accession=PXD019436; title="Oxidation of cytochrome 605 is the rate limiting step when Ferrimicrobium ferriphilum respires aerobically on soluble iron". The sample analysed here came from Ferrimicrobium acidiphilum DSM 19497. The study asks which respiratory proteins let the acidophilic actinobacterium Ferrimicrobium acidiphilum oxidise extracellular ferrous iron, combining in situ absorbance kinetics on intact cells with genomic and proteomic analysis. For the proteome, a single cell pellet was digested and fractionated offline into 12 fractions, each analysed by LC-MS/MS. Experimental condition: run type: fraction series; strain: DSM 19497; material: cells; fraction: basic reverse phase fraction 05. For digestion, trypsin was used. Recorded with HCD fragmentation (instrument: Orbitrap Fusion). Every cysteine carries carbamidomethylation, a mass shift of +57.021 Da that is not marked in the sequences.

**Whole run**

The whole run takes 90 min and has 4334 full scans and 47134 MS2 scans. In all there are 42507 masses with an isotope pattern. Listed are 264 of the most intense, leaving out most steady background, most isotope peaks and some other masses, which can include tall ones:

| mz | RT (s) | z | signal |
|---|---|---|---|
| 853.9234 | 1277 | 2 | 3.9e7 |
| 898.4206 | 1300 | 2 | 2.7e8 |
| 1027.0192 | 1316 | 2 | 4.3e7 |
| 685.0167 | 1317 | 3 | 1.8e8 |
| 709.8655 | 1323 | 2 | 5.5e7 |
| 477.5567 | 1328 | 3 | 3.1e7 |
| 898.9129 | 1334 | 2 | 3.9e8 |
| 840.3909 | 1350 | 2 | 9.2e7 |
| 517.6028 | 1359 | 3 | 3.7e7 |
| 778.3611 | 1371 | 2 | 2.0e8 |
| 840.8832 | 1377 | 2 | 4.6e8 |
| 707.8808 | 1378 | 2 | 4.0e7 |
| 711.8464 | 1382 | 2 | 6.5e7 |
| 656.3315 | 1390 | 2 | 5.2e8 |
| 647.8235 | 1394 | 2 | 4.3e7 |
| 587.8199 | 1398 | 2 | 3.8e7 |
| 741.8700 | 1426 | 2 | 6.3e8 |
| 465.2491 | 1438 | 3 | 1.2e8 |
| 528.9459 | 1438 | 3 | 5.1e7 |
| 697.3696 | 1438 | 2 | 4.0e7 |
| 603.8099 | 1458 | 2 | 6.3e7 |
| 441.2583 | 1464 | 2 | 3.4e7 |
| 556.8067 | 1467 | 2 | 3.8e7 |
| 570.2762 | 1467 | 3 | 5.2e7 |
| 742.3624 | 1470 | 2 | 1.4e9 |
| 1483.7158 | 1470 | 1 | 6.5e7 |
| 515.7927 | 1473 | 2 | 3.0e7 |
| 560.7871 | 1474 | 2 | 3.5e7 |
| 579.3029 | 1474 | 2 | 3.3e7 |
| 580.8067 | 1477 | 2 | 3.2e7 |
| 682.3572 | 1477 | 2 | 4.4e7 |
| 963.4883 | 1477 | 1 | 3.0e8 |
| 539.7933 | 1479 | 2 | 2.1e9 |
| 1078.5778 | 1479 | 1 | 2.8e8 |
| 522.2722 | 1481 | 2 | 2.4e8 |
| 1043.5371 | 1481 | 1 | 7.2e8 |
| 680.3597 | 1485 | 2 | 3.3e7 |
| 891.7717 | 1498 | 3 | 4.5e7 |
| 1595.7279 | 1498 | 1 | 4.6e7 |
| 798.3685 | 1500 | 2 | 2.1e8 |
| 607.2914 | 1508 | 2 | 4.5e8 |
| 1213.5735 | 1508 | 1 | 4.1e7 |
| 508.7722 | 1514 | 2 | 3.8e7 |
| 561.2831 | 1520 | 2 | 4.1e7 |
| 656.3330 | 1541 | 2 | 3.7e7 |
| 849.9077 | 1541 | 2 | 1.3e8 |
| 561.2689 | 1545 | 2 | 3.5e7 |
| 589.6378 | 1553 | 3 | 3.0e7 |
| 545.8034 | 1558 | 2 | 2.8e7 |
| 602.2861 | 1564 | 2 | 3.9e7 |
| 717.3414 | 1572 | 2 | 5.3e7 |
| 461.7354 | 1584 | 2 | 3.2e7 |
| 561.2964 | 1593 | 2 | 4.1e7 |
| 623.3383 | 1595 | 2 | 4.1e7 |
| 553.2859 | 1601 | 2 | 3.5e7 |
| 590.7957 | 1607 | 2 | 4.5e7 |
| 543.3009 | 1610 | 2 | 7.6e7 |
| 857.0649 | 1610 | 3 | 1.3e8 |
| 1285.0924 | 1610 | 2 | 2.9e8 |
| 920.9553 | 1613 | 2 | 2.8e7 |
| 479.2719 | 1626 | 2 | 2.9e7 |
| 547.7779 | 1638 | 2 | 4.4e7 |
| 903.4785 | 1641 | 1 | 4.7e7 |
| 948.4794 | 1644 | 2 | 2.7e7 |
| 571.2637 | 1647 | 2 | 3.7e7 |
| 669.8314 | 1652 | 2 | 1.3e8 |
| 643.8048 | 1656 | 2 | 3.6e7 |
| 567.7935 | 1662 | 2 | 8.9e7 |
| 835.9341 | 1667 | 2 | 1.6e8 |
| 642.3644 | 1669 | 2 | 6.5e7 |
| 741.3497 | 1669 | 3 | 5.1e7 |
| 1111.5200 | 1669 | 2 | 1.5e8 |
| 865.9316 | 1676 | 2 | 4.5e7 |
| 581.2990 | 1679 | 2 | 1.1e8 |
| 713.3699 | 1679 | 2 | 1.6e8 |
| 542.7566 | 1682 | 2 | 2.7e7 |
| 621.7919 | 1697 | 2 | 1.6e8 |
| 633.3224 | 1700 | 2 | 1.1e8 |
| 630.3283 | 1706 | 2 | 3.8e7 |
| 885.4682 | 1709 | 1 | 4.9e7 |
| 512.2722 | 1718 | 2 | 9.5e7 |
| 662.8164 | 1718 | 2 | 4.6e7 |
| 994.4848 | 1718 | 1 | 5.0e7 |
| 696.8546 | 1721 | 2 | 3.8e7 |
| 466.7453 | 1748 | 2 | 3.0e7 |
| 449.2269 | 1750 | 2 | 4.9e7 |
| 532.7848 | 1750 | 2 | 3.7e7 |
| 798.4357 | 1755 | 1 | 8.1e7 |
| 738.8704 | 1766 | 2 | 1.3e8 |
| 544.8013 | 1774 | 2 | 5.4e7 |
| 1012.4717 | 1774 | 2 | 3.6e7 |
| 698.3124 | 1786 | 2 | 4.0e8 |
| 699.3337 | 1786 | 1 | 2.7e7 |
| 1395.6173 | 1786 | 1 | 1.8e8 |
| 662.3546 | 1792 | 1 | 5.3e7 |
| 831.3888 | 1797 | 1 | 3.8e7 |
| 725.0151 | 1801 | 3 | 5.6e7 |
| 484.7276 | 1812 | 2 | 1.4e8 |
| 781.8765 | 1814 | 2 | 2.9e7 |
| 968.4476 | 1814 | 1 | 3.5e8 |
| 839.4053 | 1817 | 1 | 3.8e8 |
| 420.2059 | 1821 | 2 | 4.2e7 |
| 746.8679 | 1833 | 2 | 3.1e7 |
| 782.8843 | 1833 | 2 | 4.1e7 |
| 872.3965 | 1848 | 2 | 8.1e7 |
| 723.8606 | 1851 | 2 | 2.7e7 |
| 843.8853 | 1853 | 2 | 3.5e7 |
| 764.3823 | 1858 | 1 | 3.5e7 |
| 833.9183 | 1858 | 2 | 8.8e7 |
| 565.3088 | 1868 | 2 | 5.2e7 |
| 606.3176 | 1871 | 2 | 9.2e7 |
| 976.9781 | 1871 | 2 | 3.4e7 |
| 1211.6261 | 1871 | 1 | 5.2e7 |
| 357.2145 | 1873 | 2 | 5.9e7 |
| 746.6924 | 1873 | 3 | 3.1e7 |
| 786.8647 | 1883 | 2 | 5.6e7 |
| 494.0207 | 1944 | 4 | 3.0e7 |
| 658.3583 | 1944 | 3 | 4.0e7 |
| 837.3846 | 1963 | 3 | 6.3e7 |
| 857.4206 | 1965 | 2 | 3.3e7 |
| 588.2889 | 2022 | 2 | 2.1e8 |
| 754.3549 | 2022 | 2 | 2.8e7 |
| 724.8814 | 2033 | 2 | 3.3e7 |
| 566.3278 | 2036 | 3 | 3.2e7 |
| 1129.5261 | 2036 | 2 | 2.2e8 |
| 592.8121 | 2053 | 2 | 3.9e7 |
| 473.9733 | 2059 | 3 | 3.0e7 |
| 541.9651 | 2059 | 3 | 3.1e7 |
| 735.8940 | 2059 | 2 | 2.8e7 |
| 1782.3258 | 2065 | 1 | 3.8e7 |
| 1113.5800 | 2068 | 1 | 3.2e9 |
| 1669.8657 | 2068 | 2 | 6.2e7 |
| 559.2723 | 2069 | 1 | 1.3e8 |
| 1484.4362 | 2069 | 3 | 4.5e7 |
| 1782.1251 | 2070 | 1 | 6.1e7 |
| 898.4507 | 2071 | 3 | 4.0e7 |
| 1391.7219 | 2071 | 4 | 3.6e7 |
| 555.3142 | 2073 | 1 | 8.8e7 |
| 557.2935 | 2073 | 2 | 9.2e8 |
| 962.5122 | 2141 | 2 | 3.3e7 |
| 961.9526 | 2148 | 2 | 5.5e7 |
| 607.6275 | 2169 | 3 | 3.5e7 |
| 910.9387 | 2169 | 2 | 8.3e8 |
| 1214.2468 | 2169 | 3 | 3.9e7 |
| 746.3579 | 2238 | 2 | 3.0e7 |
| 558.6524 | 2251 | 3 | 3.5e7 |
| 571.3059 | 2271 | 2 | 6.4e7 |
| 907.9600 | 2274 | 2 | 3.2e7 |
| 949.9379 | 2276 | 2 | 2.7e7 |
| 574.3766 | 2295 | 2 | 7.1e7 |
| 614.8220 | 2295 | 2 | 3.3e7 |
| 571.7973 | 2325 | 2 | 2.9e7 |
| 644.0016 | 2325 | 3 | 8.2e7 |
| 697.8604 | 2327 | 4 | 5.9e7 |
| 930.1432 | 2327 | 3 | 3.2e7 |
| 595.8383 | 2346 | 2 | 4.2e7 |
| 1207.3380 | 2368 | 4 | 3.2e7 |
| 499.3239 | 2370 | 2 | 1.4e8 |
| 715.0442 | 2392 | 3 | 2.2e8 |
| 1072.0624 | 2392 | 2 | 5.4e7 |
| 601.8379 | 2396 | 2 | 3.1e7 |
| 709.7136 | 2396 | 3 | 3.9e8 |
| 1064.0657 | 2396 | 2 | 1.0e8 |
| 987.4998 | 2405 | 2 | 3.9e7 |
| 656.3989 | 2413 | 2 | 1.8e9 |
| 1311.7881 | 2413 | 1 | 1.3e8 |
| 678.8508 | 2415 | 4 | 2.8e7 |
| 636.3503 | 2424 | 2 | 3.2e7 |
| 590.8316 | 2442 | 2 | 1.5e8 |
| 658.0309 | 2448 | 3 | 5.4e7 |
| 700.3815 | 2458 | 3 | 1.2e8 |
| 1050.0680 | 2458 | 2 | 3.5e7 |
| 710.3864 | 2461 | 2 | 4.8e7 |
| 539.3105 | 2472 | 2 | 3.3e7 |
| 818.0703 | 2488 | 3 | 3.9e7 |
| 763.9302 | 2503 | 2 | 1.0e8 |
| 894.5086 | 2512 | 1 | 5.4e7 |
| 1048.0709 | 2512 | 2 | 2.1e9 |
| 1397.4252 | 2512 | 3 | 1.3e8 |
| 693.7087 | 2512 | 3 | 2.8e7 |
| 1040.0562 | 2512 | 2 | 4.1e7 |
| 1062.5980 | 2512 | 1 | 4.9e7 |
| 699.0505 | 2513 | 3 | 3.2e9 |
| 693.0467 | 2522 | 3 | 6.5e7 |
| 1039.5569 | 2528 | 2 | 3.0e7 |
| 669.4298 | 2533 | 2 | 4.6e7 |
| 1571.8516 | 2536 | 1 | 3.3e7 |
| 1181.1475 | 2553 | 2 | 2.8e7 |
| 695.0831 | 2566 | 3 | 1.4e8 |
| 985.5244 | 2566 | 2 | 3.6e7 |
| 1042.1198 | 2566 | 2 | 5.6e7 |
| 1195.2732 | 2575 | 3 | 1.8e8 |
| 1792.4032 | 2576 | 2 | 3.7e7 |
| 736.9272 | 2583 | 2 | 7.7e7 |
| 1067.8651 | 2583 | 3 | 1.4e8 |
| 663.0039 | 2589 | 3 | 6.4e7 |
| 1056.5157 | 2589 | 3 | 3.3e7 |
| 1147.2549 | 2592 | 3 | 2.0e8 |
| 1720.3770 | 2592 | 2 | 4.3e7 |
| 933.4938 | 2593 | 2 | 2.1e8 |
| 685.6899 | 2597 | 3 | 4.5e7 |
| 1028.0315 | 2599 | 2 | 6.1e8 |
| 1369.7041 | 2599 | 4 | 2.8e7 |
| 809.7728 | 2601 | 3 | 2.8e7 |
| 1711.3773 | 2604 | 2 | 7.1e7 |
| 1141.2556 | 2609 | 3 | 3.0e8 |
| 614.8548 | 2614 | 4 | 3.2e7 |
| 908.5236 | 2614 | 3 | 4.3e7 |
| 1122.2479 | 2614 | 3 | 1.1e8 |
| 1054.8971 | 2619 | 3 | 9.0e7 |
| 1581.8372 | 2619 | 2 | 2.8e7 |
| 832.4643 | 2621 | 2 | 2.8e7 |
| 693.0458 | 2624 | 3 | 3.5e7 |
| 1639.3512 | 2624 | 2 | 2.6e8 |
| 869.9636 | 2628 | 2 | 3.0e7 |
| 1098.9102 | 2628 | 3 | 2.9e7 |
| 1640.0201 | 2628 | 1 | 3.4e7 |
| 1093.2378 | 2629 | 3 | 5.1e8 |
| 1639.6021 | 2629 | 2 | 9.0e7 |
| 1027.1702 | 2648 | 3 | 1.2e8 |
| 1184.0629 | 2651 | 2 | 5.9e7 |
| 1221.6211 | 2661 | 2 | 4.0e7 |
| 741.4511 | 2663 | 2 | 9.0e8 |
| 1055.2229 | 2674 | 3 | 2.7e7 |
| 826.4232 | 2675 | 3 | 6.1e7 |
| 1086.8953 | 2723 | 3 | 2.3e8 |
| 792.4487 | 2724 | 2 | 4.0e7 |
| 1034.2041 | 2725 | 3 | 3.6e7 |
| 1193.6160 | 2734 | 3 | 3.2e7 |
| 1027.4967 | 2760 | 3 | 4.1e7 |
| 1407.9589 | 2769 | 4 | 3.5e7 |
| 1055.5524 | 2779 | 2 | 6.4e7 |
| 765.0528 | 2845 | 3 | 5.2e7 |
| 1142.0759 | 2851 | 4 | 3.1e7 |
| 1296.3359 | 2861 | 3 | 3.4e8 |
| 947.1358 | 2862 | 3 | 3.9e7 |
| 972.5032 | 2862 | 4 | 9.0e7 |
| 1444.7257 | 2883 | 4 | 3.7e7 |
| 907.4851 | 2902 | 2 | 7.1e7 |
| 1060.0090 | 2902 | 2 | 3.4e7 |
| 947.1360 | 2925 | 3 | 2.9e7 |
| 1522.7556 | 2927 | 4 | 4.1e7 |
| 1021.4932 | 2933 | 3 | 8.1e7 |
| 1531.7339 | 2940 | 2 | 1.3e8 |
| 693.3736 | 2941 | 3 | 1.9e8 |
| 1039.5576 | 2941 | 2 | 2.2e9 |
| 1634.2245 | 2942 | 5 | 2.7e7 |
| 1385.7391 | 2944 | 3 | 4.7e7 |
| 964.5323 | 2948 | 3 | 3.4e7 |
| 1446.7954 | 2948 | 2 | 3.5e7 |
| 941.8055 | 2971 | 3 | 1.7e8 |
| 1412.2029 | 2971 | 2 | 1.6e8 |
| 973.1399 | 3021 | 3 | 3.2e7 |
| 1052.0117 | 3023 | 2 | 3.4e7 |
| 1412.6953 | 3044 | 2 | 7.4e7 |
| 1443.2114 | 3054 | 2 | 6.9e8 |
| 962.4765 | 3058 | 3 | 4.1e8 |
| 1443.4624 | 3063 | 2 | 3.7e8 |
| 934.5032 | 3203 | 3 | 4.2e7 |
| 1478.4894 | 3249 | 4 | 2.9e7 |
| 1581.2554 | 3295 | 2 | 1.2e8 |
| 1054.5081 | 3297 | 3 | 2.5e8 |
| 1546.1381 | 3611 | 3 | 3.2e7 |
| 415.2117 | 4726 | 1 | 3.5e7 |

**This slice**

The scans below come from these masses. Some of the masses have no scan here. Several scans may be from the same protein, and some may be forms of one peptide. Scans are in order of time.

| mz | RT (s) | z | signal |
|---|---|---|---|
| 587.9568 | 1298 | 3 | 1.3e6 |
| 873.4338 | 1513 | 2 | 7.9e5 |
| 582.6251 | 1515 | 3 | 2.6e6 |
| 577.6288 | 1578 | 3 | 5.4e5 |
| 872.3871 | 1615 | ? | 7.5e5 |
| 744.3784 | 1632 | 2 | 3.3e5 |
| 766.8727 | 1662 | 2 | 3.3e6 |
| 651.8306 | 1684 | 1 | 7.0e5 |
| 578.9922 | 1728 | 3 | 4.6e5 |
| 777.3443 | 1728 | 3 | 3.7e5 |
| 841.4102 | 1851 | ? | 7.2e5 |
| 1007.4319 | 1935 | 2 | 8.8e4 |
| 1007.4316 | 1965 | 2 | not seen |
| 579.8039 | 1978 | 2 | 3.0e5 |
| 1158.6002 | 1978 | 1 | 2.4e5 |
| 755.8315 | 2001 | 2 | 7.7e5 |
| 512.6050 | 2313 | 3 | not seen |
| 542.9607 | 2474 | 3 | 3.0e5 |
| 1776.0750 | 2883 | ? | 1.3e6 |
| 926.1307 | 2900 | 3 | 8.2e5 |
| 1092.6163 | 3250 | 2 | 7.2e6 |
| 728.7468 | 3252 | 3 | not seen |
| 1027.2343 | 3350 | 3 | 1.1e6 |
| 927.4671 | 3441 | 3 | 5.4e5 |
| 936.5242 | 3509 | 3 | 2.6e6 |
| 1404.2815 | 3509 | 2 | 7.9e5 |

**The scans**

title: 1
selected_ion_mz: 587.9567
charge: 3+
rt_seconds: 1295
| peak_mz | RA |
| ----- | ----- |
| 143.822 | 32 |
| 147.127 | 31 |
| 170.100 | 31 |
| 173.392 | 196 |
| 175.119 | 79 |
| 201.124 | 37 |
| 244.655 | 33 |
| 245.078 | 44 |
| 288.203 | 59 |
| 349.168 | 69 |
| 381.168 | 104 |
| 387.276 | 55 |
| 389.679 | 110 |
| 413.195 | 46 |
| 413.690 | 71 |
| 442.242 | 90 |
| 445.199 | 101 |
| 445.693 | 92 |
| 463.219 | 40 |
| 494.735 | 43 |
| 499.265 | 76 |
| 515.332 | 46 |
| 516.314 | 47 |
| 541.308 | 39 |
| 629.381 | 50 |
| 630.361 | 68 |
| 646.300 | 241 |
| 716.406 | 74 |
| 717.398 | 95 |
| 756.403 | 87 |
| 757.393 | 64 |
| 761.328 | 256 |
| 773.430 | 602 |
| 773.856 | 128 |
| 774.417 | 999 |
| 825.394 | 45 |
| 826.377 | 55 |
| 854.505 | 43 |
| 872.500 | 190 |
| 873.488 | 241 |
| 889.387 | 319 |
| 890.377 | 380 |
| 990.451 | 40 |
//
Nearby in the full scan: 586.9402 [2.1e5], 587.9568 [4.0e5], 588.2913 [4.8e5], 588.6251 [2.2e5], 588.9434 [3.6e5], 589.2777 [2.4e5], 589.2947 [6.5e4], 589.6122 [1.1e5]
Marked peaks: 774.417 y(7), 889.387 b(8), 761.328 b(7), 646.300 b(6), 873.488 y(8), 381.168 b(7)(2+), 445.199 b(8)(2+), 717.398 y(6), 442.242 b(4), 756.403 y(7)-H2O, 175.119 y(1), 499.265 b(5), 630.361 y(5), 757.393 y(7)-NH3, 288.203 y(2), 387.276 y(3), 515.332 y(4), 825.394 b(8)-CH4SO, 494.735 b(9)(2+)
Candidates:
  GRVEGM(+15.99)DQVGSN(+0.98)QVIR (prob. 0.55)
  GRVEGM(+15.99)DQVGSNQ(+0.98)VIR (prob. 0.40)
Too few site-determining ions to place the modification firmly.

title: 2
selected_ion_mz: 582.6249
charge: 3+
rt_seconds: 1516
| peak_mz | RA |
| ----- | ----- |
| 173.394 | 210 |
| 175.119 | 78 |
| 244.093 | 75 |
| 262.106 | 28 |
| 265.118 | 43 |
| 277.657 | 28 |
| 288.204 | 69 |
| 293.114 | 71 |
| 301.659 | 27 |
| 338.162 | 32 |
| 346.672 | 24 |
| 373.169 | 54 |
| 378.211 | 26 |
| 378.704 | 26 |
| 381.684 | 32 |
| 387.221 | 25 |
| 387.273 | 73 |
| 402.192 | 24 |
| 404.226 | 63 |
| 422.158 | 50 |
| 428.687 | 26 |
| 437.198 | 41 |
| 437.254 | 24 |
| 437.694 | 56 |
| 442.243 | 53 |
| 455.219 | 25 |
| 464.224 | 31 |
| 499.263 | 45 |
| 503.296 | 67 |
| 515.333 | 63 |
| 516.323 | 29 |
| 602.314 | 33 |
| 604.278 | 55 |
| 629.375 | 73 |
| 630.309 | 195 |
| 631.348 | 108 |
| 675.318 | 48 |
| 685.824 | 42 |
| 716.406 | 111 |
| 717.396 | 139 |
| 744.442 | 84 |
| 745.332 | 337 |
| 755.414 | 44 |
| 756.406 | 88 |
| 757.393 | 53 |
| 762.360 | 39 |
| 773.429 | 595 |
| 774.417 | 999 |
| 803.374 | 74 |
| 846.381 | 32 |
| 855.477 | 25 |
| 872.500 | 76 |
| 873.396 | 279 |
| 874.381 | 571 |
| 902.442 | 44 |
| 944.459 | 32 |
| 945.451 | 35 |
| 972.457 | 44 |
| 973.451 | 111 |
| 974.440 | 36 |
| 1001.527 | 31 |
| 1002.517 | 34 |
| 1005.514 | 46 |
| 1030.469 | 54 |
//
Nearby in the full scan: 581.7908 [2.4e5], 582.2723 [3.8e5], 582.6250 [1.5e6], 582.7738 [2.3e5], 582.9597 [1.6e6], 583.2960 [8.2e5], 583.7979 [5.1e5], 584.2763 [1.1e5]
Marked peaks: 773.429 y(7), 874.381 b(8), 745.332 b(7), 630.309 b(6), 973.451 b(9), 716.406 y(6), 756.406 y(7)-NH3, 175.119 y(1), 872.500 y(8), 387.273 y(3), 629.375 y(5), 288.204 y(2), 515.333 y(4), 437.694 b(8)(2+), 1030.469 b(10), 373.169 b(7)(2+), 442.243 b(4), 499.263 b(5), 755.414 y(7)-H2O, 945.451 a(9), 602.314 a(6), 846.381 a(8), 378.704 y(7)-NH3(2+), 428.687 b(8)-H2O(2+), 378.211 y(7)-H2O(2+), 387.221 y(7)(2+), 855.477 y(8)-NH3
Candidates:
  GRVEGMDQ(+0.98)VGSNQVIR (prob. 0.99)

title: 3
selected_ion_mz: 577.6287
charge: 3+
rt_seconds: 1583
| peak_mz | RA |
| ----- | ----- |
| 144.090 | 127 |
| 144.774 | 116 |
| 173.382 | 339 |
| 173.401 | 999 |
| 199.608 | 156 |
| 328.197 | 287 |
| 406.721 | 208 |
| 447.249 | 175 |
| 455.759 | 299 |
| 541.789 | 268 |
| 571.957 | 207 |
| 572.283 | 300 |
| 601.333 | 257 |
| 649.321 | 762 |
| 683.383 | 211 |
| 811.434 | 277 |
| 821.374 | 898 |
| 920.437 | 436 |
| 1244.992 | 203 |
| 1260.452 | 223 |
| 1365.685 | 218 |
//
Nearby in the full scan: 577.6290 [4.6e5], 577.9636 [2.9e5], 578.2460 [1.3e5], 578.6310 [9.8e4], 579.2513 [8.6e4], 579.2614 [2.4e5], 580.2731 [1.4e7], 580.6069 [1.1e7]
Marked peaks: 821.374 y(7), 649.321 y(5), 920.437 y(8), 455.759 b(8)(2+), 811.434 b(7), 541.789 b(10)(2+), 683.383 b(6), 571.957 p-NH3(3+), 447.249 b(8)-NH3(2+)
Candidates:
  DKRPSVQVGDPFEEK (prob. 0.90)

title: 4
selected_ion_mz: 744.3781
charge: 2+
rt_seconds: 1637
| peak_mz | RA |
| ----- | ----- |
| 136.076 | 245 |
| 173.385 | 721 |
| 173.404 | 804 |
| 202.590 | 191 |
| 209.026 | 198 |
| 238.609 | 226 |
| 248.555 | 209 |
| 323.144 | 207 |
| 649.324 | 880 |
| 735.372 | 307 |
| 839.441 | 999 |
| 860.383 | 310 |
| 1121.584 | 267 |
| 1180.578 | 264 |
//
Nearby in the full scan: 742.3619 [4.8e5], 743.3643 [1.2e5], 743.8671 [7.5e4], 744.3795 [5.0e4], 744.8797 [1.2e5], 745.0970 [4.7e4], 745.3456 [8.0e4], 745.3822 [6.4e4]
Marked peaks: 839.441 b(8), 649.324 y(5), 735.372 p-H2O(2+)
Candidates:
  RPSVQVGDPFEEK (prob. 0.60)

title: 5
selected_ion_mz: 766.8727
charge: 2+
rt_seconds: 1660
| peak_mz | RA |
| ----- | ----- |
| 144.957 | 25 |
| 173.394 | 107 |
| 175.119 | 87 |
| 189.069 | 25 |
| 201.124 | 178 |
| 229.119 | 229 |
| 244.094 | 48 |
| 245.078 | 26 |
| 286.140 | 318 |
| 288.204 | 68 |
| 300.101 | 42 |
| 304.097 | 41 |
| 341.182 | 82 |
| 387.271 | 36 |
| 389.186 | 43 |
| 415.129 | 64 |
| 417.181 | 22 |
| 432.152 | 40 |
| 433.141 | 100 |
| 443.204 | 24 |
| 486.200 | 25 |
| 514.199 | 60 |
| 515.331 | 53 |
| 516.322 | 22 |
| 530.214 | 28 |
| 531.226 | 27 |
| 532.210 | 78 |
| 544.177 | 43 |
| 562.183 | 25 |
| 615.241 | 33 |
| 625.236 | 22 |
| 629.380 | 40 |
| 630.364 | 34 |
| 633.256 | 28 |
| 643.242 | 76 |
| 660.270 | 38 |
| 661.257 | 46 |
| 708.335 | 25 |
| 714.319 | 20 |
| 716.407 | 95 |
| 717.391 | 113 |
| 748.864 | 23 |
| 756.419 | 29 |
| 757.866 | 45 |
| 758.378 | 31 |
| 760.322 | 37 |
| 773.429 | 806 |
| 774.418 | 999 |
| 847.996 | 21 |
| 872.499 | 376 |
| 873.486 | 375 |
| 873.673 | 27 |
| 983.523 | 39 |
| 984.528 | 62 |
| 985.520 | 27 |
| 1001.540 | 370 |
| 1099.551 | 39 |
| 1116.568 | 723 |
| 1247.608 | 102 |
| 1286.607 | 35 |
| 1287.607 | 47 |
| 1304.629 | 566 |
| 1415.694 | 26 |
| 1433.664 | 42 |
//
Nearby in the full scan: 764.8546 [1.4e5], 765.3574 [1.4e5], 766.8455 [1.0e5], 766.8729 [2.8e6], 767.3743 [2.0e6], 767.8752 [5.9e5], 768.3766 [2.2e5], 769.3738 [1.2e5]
Against scan 2, this peptide measures about 213.12 Da lighter. Shared peaks include scan 2's y(1), y(2), y(3), y(4), y(5), y(6), y(7) and y(8). Moved by the same mass: scan 2's b(4) to 229.119 (b(2) here), b(5) to 286.140 (b(3) here), b(6) to 417.181 (b(4) here), b(7) to 532.210 (b(5) here), b(8) to 661.257 (b(6) here).
Marked peaks: 773.429 y(7), 1116.568 y(10), 1304.629 y(12), 872.499 y(8), 1001.540 y(9), 286.140 b(3), 229.119 b(2), 201.124 a(2), 1247.608 y(11), 433.141 internal EGMD, 716.407 y(6), 175.119 y(1), 532.210 b(5), 643.242 b(6)-H2O, 288.204 y(2), 514.199 b(5)-H2O, 515.331 y(4), 1287.607 y(12)-NH3, 661.257 b(6), 757.866 p-H2O(2+), 389.186 a(4), 1433.664 y(13), 304.097 internal GMD, 629.380 y(5), 983.523 y(9)-H2O, 760.322 b(7), 387.271 y(3), 633.256 a(6), 245.078 internal DQ(+0.98), 189.069 internal GM, 708.335 y(13)-H2O(2+), 417.181 b(4)
Candidates:
  VEGMDQ(+0.98)VGSNQVIR (prob. 0.95)

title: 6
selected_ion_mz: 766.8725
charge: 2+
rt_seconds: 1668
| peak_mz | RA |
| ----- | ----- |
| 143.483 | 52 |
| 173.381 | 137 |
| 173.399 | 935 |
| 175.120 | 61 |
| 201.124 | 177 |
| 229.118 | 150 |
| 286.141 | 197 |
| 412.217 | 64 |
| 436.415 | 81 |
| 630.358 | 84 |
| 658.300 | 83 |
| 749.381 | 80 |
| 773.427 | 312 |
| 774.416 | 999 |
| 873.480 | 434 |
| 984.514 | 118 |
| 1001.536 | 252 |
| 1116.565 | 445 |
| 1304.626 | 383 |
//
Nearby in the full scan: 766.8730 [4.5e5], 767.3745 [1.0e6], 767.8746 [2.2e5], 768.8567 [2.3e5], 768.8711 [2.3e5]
The same precursor as scan 5 and at about the same time. A modification may sit on another residue here, which would move the fragments between the two sites. The peaks in common include that scan's b(2), b(3), y(1), y(9), y(10) and y(12).
Marked peaks: 774.416 y(7), 1116.565 y(10), 873.480 y(8), 1304.626 y(12), 1001.536 y(9), 286.141 b(3), 201.124 a(2), 229.118 b(2), 984.514 y(9)-NH3, 630.358 y(5), 175.120 y(1)
Candidates:
  VEGMDQVGSNQ(+0.98)VIR (prob. 0.50)
  VEGMDQVGSN(+0.98)QVIR (prob. 0.45)
Too few site-determining ions to place the modification firmly.

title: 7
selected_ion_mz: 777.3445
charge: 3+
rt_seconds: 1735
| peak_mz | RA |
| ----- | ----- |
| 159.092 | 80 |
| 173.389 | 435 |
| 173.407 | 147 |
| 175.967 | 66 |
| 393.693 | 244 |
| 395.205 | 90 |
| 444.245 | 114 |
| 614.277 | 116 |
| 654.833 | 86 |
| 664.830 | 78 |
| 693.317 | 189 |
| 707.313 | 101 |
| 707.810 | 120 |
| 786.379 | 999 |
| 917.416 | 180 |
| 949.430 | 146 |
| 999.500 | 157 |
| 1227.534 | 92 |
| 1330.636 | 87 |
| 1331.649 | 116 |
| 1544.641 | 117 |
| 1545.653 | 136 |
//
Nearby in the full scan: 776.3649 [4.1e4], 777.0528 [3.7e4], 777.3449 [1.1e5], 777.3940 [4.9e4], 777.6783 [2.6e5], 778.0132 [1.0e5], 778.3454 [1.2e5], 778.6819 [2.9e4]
Marked peaks: 786.379 y(6), 393.693 y(6)(2+), 917.416 y(7), 1545.653 b(14) iso1, 707.810 b(13)(2+) iso1, 1544.641 b(14), 614.277 b(12)(2+), 707.313 b(13)(2+), 1227.534 b(12), 159.092 immonium W
Candidates:
  IGEVHEGAATM(+15.99)DWMPQEQER (prob. 0.60)
Likely co-fragmented peptide: KSEVPVQACPANVEQMGLDEK (3+, m/z 777.04): 444.245 b(4), 949.430 y(8), 999.500 b(9), 1330.636 y(12)

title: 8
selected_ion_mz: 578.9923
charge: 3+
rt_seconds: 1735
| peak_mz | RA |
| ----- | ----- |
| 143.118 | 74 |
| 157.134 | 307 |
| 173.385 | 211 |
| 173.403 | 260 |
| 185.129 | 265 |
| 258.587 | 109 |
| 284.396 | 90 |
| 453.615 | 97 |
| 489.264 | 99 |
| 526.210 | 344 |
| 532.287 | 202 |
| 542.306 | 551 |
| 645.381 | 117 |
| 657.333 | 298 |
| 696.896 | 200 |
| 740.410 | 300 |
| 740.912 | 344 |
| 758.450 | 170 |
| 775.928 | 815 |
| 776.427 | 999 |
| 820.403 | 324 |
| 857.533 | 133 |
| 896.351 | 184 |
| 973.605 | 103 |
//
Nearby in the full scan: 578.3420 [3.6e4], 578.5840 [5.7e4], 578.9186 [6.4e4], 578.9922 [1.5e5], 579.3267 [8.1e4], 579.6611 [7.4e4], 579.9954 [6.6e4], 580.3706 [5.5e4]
Marked peaks: 776.427 y(17)(2+) iso1, 775.928 y(17)(2+), 740.912 y(16)(2+) iso1, 157.134 a(2), 740.410 y(16)(2+), 185.129 b(2), 532.287 y(6), 696.896 y(15)(2+), 758.450 y(8), 857.533 y(9), 645.381 y(7), 489.264 b(11)(2+)
Candidates:
  ALASGAGNHVVLLGAATGR (prob. 0.90)

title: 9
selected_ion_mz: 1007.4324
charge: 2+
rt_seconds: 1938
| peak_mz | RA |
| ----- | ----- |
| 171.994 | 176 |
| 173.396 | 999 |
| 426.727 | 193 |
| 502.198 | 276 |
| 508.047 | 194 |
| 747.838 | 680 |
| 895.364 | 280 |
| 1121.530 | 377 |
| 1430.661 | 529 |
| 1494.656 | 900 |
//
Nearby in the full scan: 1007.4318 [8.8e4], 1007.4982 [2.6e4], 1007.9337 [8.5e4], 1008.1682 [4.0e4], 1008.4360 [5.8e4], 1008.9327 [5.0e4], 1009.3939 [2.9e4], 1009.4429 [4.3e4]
Marked peaks: 1494.656 y(12), 747.838 y(12)(2+), 1430.661 y(12)-CH4SO, 1121.530 y(9), 895.364 y(7), 502.198 b(5)-H2O
Candidates:
  ETGMTPM(+15.99)EILCSESQER (prob. 0.60)

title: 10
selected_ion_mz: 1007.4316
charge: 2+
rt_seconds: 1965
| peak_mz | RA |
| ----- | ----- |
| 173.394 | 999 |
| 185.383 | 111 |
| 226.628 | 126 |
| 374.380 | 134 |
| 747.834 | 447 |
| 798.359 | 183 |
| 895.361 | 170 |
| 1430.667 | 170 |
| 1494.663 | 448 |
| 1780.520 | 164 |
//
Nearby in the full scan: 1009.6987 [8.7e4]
Marked peaks: 1494.663 y(12), 747.834 y(12)(2+), 798.359 y(13)(2+), 895.361 y(7), 1430.667 y(12)-CH4SO
Candidates:
  ETGMTPM(+15.99)EILCSESQER (prob. 0.60)

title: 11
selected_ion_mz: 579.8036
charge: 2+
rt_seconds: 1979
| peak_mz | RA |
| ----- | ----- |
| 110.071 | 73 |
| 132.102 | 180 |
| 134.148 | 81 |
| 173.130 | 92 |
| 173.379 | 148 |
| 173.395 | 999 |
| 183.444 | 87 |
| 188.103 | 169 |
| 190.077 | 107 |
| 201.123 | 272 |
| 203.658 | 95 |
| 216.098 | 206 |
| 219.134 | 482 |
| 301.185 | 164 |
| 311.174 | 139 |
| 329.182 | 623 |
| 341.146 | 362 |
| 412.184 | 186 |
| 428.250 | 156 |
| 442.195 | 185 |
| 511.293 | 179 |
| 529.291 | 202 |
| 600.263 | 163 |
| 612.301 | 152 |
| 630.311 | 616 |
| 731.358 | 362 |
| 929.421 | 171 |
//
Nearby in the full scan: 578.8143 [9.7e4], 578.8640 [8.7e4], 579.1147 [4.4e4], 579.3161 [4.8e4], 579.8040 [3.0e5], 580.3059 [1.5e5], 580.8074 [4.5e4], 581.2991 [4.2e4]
Marked peaks: 329.182 b(3), 630.311 y(7), 219.134 y(2), 341.146 internal PGAD, 731.358 y(8), 201.123 y(2)-H2O, 216.098 b(2), 529.291 b(5), 412.184 internal PGADA, 132.102 y(1), 511.293 b(5)-H2O, 188.103 a(2), 301.185 a(3), 428.250 b(4), 612.301 y(7)-H2O, 311.174 b(3)-H2O
Candidates:
  NTLVTPGADASL (prob. 0.99)

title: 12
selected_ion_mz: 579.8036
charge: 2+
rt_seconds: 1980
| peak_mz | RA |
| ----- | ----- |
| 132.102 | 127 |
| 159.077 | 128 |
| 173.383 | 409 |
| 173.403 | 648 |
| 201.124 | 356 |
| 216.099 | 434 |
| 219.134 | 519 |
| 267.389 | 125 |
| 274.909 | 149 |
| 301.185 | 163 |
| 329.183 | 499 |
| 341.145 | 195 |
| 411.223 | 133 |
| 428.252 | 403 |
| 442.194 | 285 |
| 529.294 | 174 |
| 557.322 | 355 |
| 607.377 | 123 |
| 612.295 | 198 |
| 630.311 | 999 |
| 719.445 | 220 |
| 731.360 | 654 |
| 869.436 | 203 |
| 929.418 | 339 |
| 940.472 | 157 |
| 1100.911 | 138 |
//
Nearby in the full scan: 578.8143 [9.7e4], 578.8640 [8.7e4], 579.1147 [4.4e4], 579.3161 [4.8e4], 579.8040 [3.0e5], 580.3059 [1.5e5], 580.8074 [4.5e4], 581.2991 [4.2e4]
Same precursor as scan 11 and at about the same time. Shared peaks include scan 11's b(2), b(3), b(4), b(5), y(1), y(2), y(7) and y(8).
Marked peaks: 630.311 y(7), 731.360 y(8), 219.134 y(2), 329.183 b(3), 216.099 b(2), 428.252 b(4), 201.124 y(2)-H2O, 869.436 b(9), 612.295 y(7)-H2O, 341.145 internal PGAD, 529.294 b(5), 301.185 a(3), 940.472 b(10), 411.223 b(4)-NH3, 159.077 internal AS, 132.102 y(1)
Candidates:
  NTLVTPGADASL (prob. 0.99)

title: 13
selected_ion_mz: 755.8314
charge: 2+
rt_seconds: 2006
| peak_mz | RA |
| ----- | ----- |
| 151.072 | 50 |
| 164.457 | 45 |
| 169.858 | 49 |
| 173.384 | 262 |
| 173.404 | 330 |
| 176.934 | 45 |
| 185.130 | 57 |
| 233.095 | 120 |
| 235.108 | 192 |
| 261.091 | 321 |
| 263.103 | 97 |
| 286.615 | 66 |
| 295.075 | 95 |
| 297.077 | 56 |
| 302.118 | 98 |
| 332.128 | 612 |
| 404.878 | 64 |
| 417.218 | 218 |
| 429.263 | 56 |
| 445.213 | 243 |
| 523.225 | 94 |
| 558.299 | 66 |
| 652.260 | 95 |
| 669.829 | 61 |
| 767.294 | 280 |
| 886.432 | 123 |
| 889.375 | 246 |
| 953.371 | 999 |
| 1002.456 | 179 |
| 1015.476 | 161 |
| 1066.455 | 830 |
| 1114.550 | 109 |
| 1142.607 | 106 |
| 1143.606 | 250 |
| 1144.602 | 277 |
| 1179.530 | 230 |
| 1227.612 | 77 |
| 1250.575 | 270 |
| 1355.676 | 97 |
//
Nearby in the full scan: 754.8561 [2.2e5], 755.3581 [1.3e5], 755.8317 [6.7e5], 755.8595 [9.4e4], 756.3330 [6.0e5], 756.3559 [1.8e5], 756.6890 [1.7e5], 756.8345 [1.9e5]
Marked peaks: 953.371 y(8), 1066.455 y(9), 332.128 b(3), 261.091 b(2), 767.294 y(7), 1250.575 y(11), 889.375 y(8)-CH4SO, 445.213 b(4), 1179.530 y(10), 417.218 a(4), 1002.456 y(9)-CH4SO, 233.095 a(2), 652.260 y(6), 523.225 y(5), 558.299 b(5), 185.130 internal AI
Candidates:
  MEAIIWDEGM(+15.99)GDK (prob. 0.99)

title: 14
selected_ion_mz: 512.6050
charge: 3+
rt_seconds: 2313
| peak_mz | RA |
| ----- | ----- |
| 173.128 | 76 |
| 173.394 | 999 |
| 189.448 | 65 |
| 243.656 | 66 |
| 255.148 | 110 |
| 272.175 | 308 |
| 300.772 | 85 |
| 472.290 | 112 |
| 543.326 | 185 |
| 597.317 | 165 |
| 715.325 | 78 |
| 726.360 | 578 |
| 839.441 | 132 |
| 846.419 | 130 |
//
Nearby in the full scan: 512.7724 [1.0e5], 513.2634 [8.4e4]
Marked peaks: 272.175 y(2), 543.326 y(5), 846.419 b(7), 472.290 y(4), 255.148 y(2)-NH3, 715.325 b(6)-H2O
Candidates:
  HPYTFSLFASIPR (prob. 0.90)

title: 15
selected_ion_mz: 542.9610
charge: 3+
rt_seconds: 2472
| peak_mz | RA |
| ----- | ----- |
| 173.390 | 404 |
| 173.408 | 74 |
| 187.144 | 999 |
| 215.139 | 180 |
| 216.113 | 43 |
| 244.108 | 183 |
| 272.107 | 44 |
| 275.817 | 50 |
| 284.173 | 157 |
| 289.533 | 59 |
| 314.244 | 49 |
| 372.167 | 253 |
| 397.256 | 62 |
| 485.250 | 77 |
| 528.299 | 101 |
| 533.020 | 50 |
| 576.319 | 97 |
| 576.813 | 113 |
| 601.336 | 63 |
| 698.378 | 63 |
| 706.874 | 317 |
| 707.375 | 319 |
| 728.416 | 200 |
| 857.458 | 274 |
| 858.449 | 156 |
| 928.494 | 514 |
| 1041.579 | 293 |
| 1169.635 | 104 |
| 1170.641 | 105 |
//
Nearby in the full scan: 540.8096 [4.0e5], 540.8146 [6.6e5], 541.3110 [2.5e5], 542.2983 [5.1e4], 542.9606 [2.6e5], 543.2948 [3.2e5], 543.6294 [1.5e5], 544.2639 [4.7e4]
Marked peaks: 187.144 a(2), 928.494 y(8), 707.375 y(12)(2+) iso1, 706.874 y(12)(2+), 1041.579 y(9), 857.458 y(7), 372.167 internal GWQ, 728.416 y(6), 244.108 internal GW, 215.139 b(2), 284.173 y(2), 576.813 y(10)-NH3(2+), 1170.641 y(10) iso1, 1169.635 y(10), 528.299 y(4), 576.319 y(10)-H2O(2+), 485.250 internal IGWQ, 397.256 y(3), 216.113 internal GW-CO
Candidates:
  TIGWQIAESLMIHK (prob. 0.99)

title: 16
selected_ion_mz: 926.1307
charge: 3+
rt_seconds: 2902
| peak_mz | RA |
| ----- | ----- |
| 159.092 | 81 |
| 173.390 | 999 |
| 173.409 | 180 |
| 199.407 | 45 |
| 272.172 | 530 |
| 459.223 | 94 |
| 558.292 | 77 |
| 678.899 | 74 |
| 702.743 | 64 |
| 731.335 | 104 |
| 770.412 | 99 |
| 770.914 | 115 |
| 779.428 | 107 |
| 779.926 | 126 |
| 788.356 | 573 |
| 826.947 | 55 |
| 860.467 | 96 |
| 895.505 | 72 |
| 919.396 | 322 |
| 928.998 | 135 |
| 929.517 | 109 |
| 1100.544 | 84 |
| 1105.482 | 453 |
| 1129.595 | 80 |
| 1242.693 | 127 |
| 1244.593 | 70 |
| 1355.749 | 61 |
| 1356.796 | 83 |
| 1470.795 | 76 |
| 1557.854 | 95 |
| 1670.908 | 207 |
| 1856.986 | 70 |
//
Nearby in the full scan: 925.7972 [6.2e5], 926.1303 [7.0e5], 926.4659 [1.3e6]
Marked peaks: 788.356 y(7), 272.172 y(2), 1105.482 y(9), 919.396 y(8), 1670.908 b(16), 928.998 b(17)(2+), 1242.693 b(12), 779.926 b(15)(2+) iso1, 770.914 b(15)-NH3(2+), 779.428 b(15)(2+), 731.335 y(6), 770.412 b(15)-H2O(2+), 860.467 b(8), 1557.854 b(15), 459.223 b(4)-H2O, 1100.544 y(20)(2+), 159.092 immonium W, 1129.595 b(11), 558.292 b(5)-H2O, 1470.795 b(14), 1856.986 b(17), 1355.749 b(13), 826.947 b(16)-H2O(2+)
Candidates:
  DIFTVGARPTALLDSLWMGTQDDPR at M+1 (prob. 0.99)

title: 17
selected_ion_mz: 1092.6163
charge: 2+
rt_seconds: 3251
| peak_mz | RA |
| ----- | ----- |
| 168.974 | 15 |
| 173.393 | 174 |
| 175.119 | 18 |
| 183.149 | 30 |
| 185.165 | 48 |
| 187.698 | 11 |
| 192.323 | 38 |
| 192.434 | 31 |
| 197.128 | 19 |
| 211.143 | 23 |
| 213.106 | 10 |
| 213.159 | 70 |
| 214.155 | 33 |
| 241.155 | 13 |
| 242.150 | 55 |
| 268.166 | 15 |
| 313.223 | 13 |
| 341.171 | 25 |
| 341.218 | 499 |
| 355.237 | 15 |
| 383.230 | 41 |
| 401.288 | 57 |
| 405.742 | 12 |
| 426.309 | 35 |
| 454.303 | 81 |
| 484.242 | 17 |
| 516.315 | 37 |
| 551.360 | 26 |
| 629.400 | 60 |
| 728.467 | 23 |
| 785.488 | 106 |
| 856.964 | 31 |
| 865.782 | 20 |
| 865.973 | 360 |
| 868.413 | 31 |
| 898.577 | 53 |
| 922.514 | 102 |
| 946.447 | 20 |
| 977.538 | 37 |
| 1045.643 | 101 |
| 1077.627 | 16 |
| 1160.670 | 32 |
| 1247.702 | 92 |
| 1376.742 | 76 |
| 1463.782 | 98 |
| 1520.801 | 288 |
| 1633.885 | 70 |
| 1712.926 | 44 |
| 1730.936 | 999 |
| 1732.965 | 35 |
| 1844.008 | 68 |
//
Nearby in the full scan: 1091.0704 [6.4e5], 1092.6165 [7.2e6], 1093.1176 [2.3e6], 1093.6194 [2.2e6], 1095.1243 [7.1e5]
Marked peaks: 1730.936 y(16), 341.218 b(3), 865.973 y(16)(2+), 1520.801 y(14), 785.488 y(7), 922.514 y(17)(2+), 1045.643 y(9), 1463.782 y(13), 1247.702 y(11), 454.303 b(4), 1376.742 y(12), 213.159 b(2), 1633.885 y(15), 1844.008 y(17), 629.400 y(5), 401.288 y(3), 242.150 internal IQ, 898.577 y(8), 185.165 a(2), 1712.926 y(16)-H2O, 977.538 y(18)-H2O(2+), 516.315 y(4), 426.309 a(4), 214.155 internal IQ-CO, 1160.670 y(10), 856.964 y(16)-H2O(2+), 183.149 internal LP-CO, 551.360 b(5), 211.143 internal LP, 728.467 y(6), 175.119 y(1), 484.242 internal PIGSE, 268.166 internal PIG, 355.237 internal IQL, 313.223 a(3)
Candidates:
  VIQLPIGSESDFLGVIDLLR (prob. 0.99)

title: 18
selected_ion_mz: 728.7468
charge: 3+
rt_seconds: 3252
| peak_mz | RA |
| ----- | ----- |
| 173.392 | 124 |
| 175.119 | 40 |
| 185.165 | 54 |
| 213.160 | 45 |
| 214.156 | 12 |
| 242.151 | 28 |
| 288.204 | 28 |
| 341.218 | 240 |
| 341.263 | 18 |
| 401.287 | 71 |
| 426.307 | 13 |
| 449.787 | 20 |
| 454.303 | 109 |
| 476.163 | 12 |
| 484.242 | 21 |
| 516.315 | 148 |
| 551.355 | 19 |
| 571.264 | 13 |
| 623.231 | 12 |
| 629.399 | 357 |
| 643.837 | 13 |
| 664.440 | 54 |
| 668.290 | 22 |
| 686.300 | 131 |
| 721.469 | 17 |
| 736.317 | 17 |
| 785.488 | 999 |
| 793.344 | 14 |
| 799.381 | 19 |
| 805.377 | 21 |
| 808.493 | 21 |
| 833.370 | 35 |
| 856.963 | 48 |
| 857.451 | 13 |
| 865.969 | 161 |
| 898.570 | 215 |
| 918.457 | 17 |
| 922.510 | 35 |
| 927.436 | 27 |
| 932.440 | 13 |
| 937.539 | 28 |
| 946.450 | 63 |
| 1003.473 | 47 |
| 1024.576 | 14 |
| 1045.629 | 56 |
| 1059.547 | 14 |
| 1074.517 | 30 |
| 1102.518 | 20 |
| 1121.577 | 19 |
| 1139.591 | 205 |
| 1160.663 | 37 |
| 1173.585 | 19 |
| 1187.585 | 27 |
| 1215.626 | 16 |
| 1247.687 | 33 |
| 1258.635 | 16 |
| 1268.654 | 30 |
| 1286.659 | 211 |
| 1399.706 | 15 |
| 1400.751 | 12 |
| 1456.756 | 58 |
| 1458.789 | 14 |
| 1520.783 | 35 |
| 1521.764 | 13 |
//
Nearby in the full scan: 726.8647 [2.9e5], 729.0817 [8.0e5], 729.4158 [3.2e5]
The same neutral mass as scan 17, at another charge and at about the same time. The peaks in common include that scan's y(7), y(8), y(9), y(10), y(11), y(14), y(16)(2+) and y(17)(2+).
Marked peaks: 785.488 y(7), 629.399 y(5), 341.218 b(3), 898.570 y(8), 1286.659 b(12), 1139.591 b(11), 865.969 y(16)(2+), 516.315 y(4), 454.303 b(4), 401.287 y(3), 1456.756 b(14), 1045.629 y(9), 185.165 a(2), 664.440 b(6), 856.963 y(16)-H2O(2+), 213.160 b(2), 175.119 y(1), 1160.663 y(10), 922.510 y(17)(2+), 1520.783 y(14), 1247.687 y(11), 1268.654 b(12)-H2O, 288.204 y(2), 242.151 internal IQ, 937.539 b(9), 484.242 internal PIGSE, 808.493 b(8), 449.787 y(8)(2+), 551.355 b(5), 1121.577 b(11)-H2O, 721.469 b(7), 1024.576 b(10), 857.451 y(16)-NH3(2+), 426.307 a(4), 214.156 internal IQ-CO
Candidates:
  VIQLPIGSESDFLGVIDLLR (prob. 0.99)

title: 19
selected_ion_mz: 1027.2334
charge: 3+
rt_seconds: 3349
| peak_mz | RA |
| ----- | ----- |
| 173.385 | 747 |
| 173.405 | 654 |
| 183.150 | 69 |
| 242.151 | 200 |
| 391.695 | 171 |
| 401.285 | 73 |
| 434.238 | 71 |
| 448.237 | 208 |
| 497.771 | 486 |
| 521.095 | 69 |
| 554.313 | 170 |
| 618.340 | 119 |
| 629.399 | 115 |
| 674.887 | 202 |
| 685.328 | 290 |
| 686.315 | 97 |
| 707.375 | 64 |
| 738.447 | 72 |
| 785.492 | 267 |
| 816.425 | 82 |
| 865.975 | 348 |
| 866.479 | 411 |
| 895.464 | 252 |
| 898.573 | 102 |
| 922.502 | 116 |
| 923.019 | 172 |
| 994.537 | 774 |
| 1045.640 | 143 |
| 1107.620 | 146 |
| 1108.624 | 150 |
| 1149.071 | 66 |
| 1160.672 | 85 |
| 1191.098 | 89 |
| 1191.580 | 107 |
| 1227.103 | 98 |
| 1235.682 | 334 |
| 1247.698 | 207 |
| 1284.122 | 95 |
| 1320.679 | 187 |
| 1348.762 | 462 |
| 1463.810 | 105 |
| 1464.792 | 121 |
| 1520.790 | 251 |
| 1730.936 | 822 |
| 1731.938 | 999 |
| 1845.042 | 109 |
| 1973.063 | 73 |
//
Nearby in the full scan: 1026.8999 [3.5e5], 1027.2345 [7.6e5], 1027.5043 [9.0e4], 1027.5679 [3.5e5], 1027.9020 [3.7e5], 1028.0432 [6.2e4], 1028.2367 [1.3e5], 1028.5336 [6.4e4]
Marked peaks: 1731.938 y(16) iso1, 1730.936 y(16), 994.537 b(9), 497.771 b(9)(2+), 1348.762 b(12), 866.479 y(16)(2+) iso1, 865.975 y(16)(2+), 1235.682 b(11), 685.328 b(6), 785.492 y(7), 895.464 b(8), 1520.790 y(14), 448.237 b(8)(2+), 1247.698 y(11), 674.887 b(12)(2+), 242.151 internal IQ, 391.695 b(7)(2+), 554.313 b(10)(2+), 1108.624 b(10) iso1, 1107.620 b(10), 1045.640 y(9), 618.340 b(11)(2+), 922.502 y(17)(2+), 629.399 y(5), 898.573 y(8), 1160.672 y(10), 401.285 y(3)
Candidates:
  DRLDANPLVIQLPIGSESDFLGVIDLLR at M+1 (prob. 0.99)

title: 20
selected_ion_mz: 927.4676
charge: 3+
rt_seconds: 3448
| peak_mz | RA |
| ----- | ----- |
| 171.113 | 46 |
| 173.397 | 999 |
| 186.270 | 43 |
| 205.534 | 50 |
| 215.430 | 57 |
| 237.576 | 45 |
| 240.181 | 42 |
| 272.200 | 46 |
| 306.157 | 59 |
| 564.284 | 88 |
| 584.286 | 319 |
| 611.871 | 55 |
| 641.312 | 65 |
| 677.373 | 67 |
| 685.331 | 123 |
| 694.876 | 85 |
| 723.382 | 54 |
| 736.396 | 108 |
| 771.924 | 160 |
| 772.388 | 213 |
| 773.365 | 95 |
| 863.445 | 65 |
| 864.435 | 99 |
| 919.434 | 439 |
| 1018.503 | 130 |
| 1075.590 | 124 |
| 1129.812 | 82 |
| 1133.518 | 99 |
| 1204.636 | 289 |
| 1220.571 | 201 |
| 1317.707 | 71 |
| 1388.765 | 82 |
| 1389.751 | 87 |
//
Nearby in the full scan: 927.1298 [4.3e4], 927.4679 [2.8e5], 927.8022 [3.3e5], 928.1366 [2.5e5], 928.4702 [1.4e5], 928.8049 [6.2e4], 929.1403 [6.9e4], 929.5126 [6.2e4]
Marked peaks: 919.434 y(8), 584.286 y(5), 1204.636 b(11), 1220.571 y(11), 1018.503 y(9), 1075.590 b(10), 685.331 y(6), 1133.518 y(10), 564.284 b(5), 1388.765 b(13), 1317.707 b(12), 677.373 b(6), 863.445 b(8), 306.157 internal PAH, 171.113 b(2)
Candidates:
  IGVMYLGELVELATASDVFSTPAHPY (prob. 0.99)

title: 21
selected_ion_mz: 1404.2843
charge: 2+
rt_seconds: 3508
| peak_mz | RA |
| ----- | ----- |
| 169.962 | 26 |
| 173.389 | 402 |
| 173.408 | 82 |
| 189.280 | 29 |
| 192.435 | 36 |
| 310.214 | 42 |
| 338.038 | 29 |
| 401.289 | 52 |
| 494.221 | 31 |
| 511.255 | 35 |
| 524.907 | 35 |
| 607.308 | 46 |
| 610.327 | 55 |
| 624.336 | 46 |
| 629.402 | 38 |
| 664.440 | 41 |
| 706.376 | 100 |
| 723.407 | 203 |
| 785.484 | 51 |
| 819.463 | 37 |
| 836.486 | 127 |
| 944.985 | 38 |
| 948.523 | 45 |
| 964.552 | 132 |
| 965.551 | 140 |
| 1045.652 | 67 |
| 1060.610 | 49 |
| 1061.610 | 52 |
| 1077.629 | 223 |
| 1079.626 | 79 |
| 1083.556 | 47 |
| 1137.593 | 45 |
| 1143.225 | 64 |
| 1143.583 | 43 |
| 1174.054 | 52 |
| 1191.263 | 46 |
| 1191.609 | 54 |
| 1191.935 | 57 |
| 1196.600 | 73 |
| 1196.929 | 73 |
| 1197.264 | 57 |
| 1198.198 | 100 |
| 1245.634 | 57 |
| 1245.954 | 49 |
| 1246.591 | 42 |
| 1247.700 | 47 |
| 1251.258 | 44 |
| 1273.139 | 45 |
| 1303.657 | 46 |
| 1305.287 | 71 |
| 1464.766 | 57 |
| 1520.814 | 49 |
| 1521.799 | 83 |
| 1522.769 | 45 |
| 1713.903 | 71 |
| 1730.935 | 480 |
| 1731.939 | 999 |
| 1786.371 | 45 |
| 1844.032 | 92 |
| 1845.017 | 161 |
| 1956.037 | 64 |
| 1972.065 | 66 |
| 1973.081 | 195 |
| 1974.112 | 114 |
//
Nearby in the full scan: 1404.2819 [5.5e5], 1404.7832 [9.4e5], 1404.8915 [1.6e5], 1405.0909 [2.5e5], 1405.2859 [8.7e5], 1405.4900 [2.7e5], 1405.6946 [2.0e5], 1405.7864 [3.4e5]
Against scan 18, this peptide measures about 623.34 Da heavier. Recurring here: scan 18's y(3), y(5), y(7), y(9), y(11) and y(14). Moved by the same mass: scan 18's b(2) to 836.486 (b(8) here), b(3) to 964.552 (b(9) here), b(4) to 1077.629 (b(10) here).
Marked peaks: 1730.935 y(16), 1077.629 b(10), 723.407 b(7), 965.551 b(9) iso1, 964.552 b(9), 836.486 b(8), 706.376 b(7)-NH3, 1844.032 y(17), 1713.903 y(16)-NH3, 1045.652 y(9), 1972.065 y(18), 401.289 y(3), 1061.610 b(10)-NH3 iso1, 785.484 y(7), 1520.814 y(14), 1060.610 b(10)-NH3, 1247.700 y(11), 607.308 b(6)-NH3, 624.336 b(6), 310.214 internal PLV, 664.440 internal PLVIQL, 629.402 y(5), 819.463 b(8)-NH3, 511.255 b(5), 494.221 b(5)-NH3
Candidates:
  LDANPLVIQLPIGSESDFLGVIDLLR (prob. 0.90)

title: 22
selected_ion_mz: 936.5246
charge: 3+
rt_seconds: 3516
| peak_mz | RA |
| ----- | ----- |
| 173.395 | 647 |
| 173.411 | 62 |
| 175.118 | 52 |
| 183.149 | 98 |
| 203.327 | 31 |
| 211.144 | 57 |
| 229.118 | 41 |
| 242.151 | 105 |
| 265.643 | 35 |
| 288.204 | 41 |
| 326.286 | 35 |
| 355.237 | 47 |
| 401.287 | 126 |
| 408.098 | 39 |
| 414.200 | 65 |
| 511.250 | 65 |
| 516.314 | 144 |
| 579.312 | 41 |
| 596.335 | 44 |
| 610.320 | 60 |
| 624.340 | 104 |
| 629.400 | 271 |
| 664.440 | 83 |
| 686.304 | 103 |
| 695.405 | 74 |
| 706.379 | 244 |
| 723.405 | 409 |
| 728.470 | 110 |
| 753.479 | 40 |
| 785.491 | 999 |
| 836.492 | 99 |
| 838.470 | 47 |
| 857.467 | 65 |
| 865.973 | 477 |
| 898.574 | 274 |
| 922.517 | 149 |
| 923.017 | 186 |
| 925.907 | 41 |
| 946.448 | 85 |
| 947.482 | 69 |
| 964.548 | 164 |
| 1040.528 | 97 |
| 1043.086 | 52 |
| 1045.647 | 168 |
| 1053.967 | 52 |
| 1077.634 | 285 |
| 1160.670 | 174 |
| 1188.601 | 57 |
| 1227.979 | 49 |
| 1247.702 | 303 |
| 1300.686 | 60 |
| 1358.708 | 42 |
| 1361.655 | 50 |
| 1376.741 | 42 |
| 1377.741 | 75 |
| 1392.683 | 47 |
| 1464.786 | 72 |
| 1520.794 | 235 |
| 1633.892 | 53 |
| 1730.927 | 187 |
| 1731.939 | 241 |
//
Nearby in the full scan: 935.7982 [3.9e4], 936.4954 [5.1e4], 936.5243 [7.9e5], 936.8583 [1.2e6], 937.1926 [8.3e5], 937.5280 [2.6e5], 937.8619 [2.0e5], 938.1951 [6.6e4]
Same neutral mass as scan 21, at another charge and at about the same time. Recurring here: scan 21's b(10), y(3), y(5), y(7), y(9), y(11), y(14) and y(16).
Marked peaks: 785.491 y(7), 865.973 y(16)(2+), 723.405 b(7), 1247.702 y(11), 1077.634 b(10), 898.574 y(8), 629.400 y(5), 706.379 b(7)-NH3, 1731.939 y(16) iso1, 1520.794 y(14), 1730.927 y(16), 923.017 y(17)(2+) iso1, 1160.670 y(10), 1045.647 y(9), 964.548 b(9), 922.517 y(17)(2+), 516.314 y(4), 401.287 y(3), 728.470 y(6), 242.151 internal IQ, 624.340 b(6), 836.492 b(8), 183.149 internal PL-CO, 664.440 internal PLVIQL, 414.200 b(4), 857.467 y(16)-NH3(2+), 511.250 b(5), 211.144 internal PL, 1633.892 y(15), 1043.086 y(19)(2+), 175.118 y(1), 355.237 internal IQL, 1376.741 y(12), 229.118 b(2), 288.204 y(2)
Candidates:
  LDANPLVIQLPIGSESDFLGVIDLLR (prob. 0.99)

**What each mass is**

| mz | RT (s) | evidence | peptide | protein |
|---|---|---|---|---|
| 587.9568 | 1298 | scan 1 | GRVEGM(+15.99)DQVGSN(+0.98)QVIR (site uncertain) | fusA2 |
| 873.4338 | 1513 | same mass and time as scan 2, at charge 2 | GRVEGMDQ(+0.98)VGSNQVIR | fusA2 |
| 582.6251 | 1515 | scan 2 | GRVEGMDQ(+0.98)VGSNQVIR | fusA2 |
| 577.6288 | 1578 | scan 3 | DKRPSVQVGDPFEEK | purL |
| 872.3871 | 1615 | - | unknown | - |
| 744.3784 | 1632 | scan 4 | RPSVQVGDPFEEK (uncertain) | purL, if the peptide is right |
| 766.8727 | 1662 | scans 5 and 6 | VEGMDQ(+0.98)VGSNQVIR | fusA2 |
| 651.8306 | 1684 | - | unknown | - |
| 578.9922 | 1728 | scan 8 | ALASGAGNHVVLLGAATGR | purL |
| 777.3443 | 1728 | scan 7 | IGEVHEGAATM(+15.99)DWMPQEQER (uncertain) | fusA2, if the peptide is right |
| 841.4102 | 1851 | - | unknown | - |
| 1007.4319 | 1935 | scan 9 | ETGMTPM(+15.99)EILCSESQER (uncertain) | purL, if the peptide is right |
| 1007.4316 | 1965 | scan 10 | ETGMTPM(+15.99)EILCSESQER (uncertain) | purL, if the peptide is right |
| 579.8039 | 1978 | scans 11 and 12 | NTLVTPGADASL | purL |
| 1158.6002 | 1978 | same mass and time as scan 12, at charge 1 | NTLVTPGADASL | purL |
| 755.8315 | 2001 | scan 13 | MEAIIWDEGM(+15.99)GDK | fusA2 |
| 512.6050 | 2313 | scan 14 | HPYTFSLFASIPR | gsiA1 |
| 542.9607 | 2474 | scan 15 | TIGWQIAESLMIHK | gsiA1 |
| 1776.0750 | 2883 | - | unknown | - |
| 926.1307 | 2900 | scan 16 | DIFTVGARPTALLDSLWMGTQDDPR at M+1 | purL |
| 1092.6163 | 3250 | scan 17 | VIQLPIGSESDFLGVIDLLR | fusA2 |
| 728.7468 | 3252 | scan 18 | VIQLPIGSESDFLGVIDLLR | fusA2 |
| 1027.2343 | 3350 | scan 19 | DRLDANPLVIQLPIGSESDFLGVIDLLR at M+1 | fusA2 |
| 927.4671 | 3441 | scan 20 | IGVMYLGELVELATASDVFSTPAHPY | gsiA1 |
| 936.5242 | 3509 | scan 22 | LDANPLVIQLPIGSESDFLGVIDLLR | fusA2 |
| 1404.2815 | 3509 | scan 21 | LDANPLVIQLPIGSESDFLGVIDLLR | fusA2 |

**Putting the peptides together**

- Scans 1, 2, 5, 6, 13, 17, 18, 19, 21 and 22: 6 peptides of Elongation factor G (fusA2, A0A0D8FXL9). These scans cover residues 155-195 and 630-645 of its 695 residues. Scan 7 may belong here too.
- Scans 3, 8, 11, 12 and 16: 4 peptides of Phosphoribosylformylglycinamidine synthase subunit PurL (purL, A0A0D8FVE9). These scans cover residues 110-134, 190-208, 228-242 and 432-443 of its 724 residues. Scans 4, 9 and 10 may belong here too.
- Scans 14, 15 and 20: 3 peptides of Glutathione import ATP-binding protein GsiA (gsiA1, A0A0D8FYT6). These scans cover residues 108-121, 248-260 and 565-590 of its 682 residues.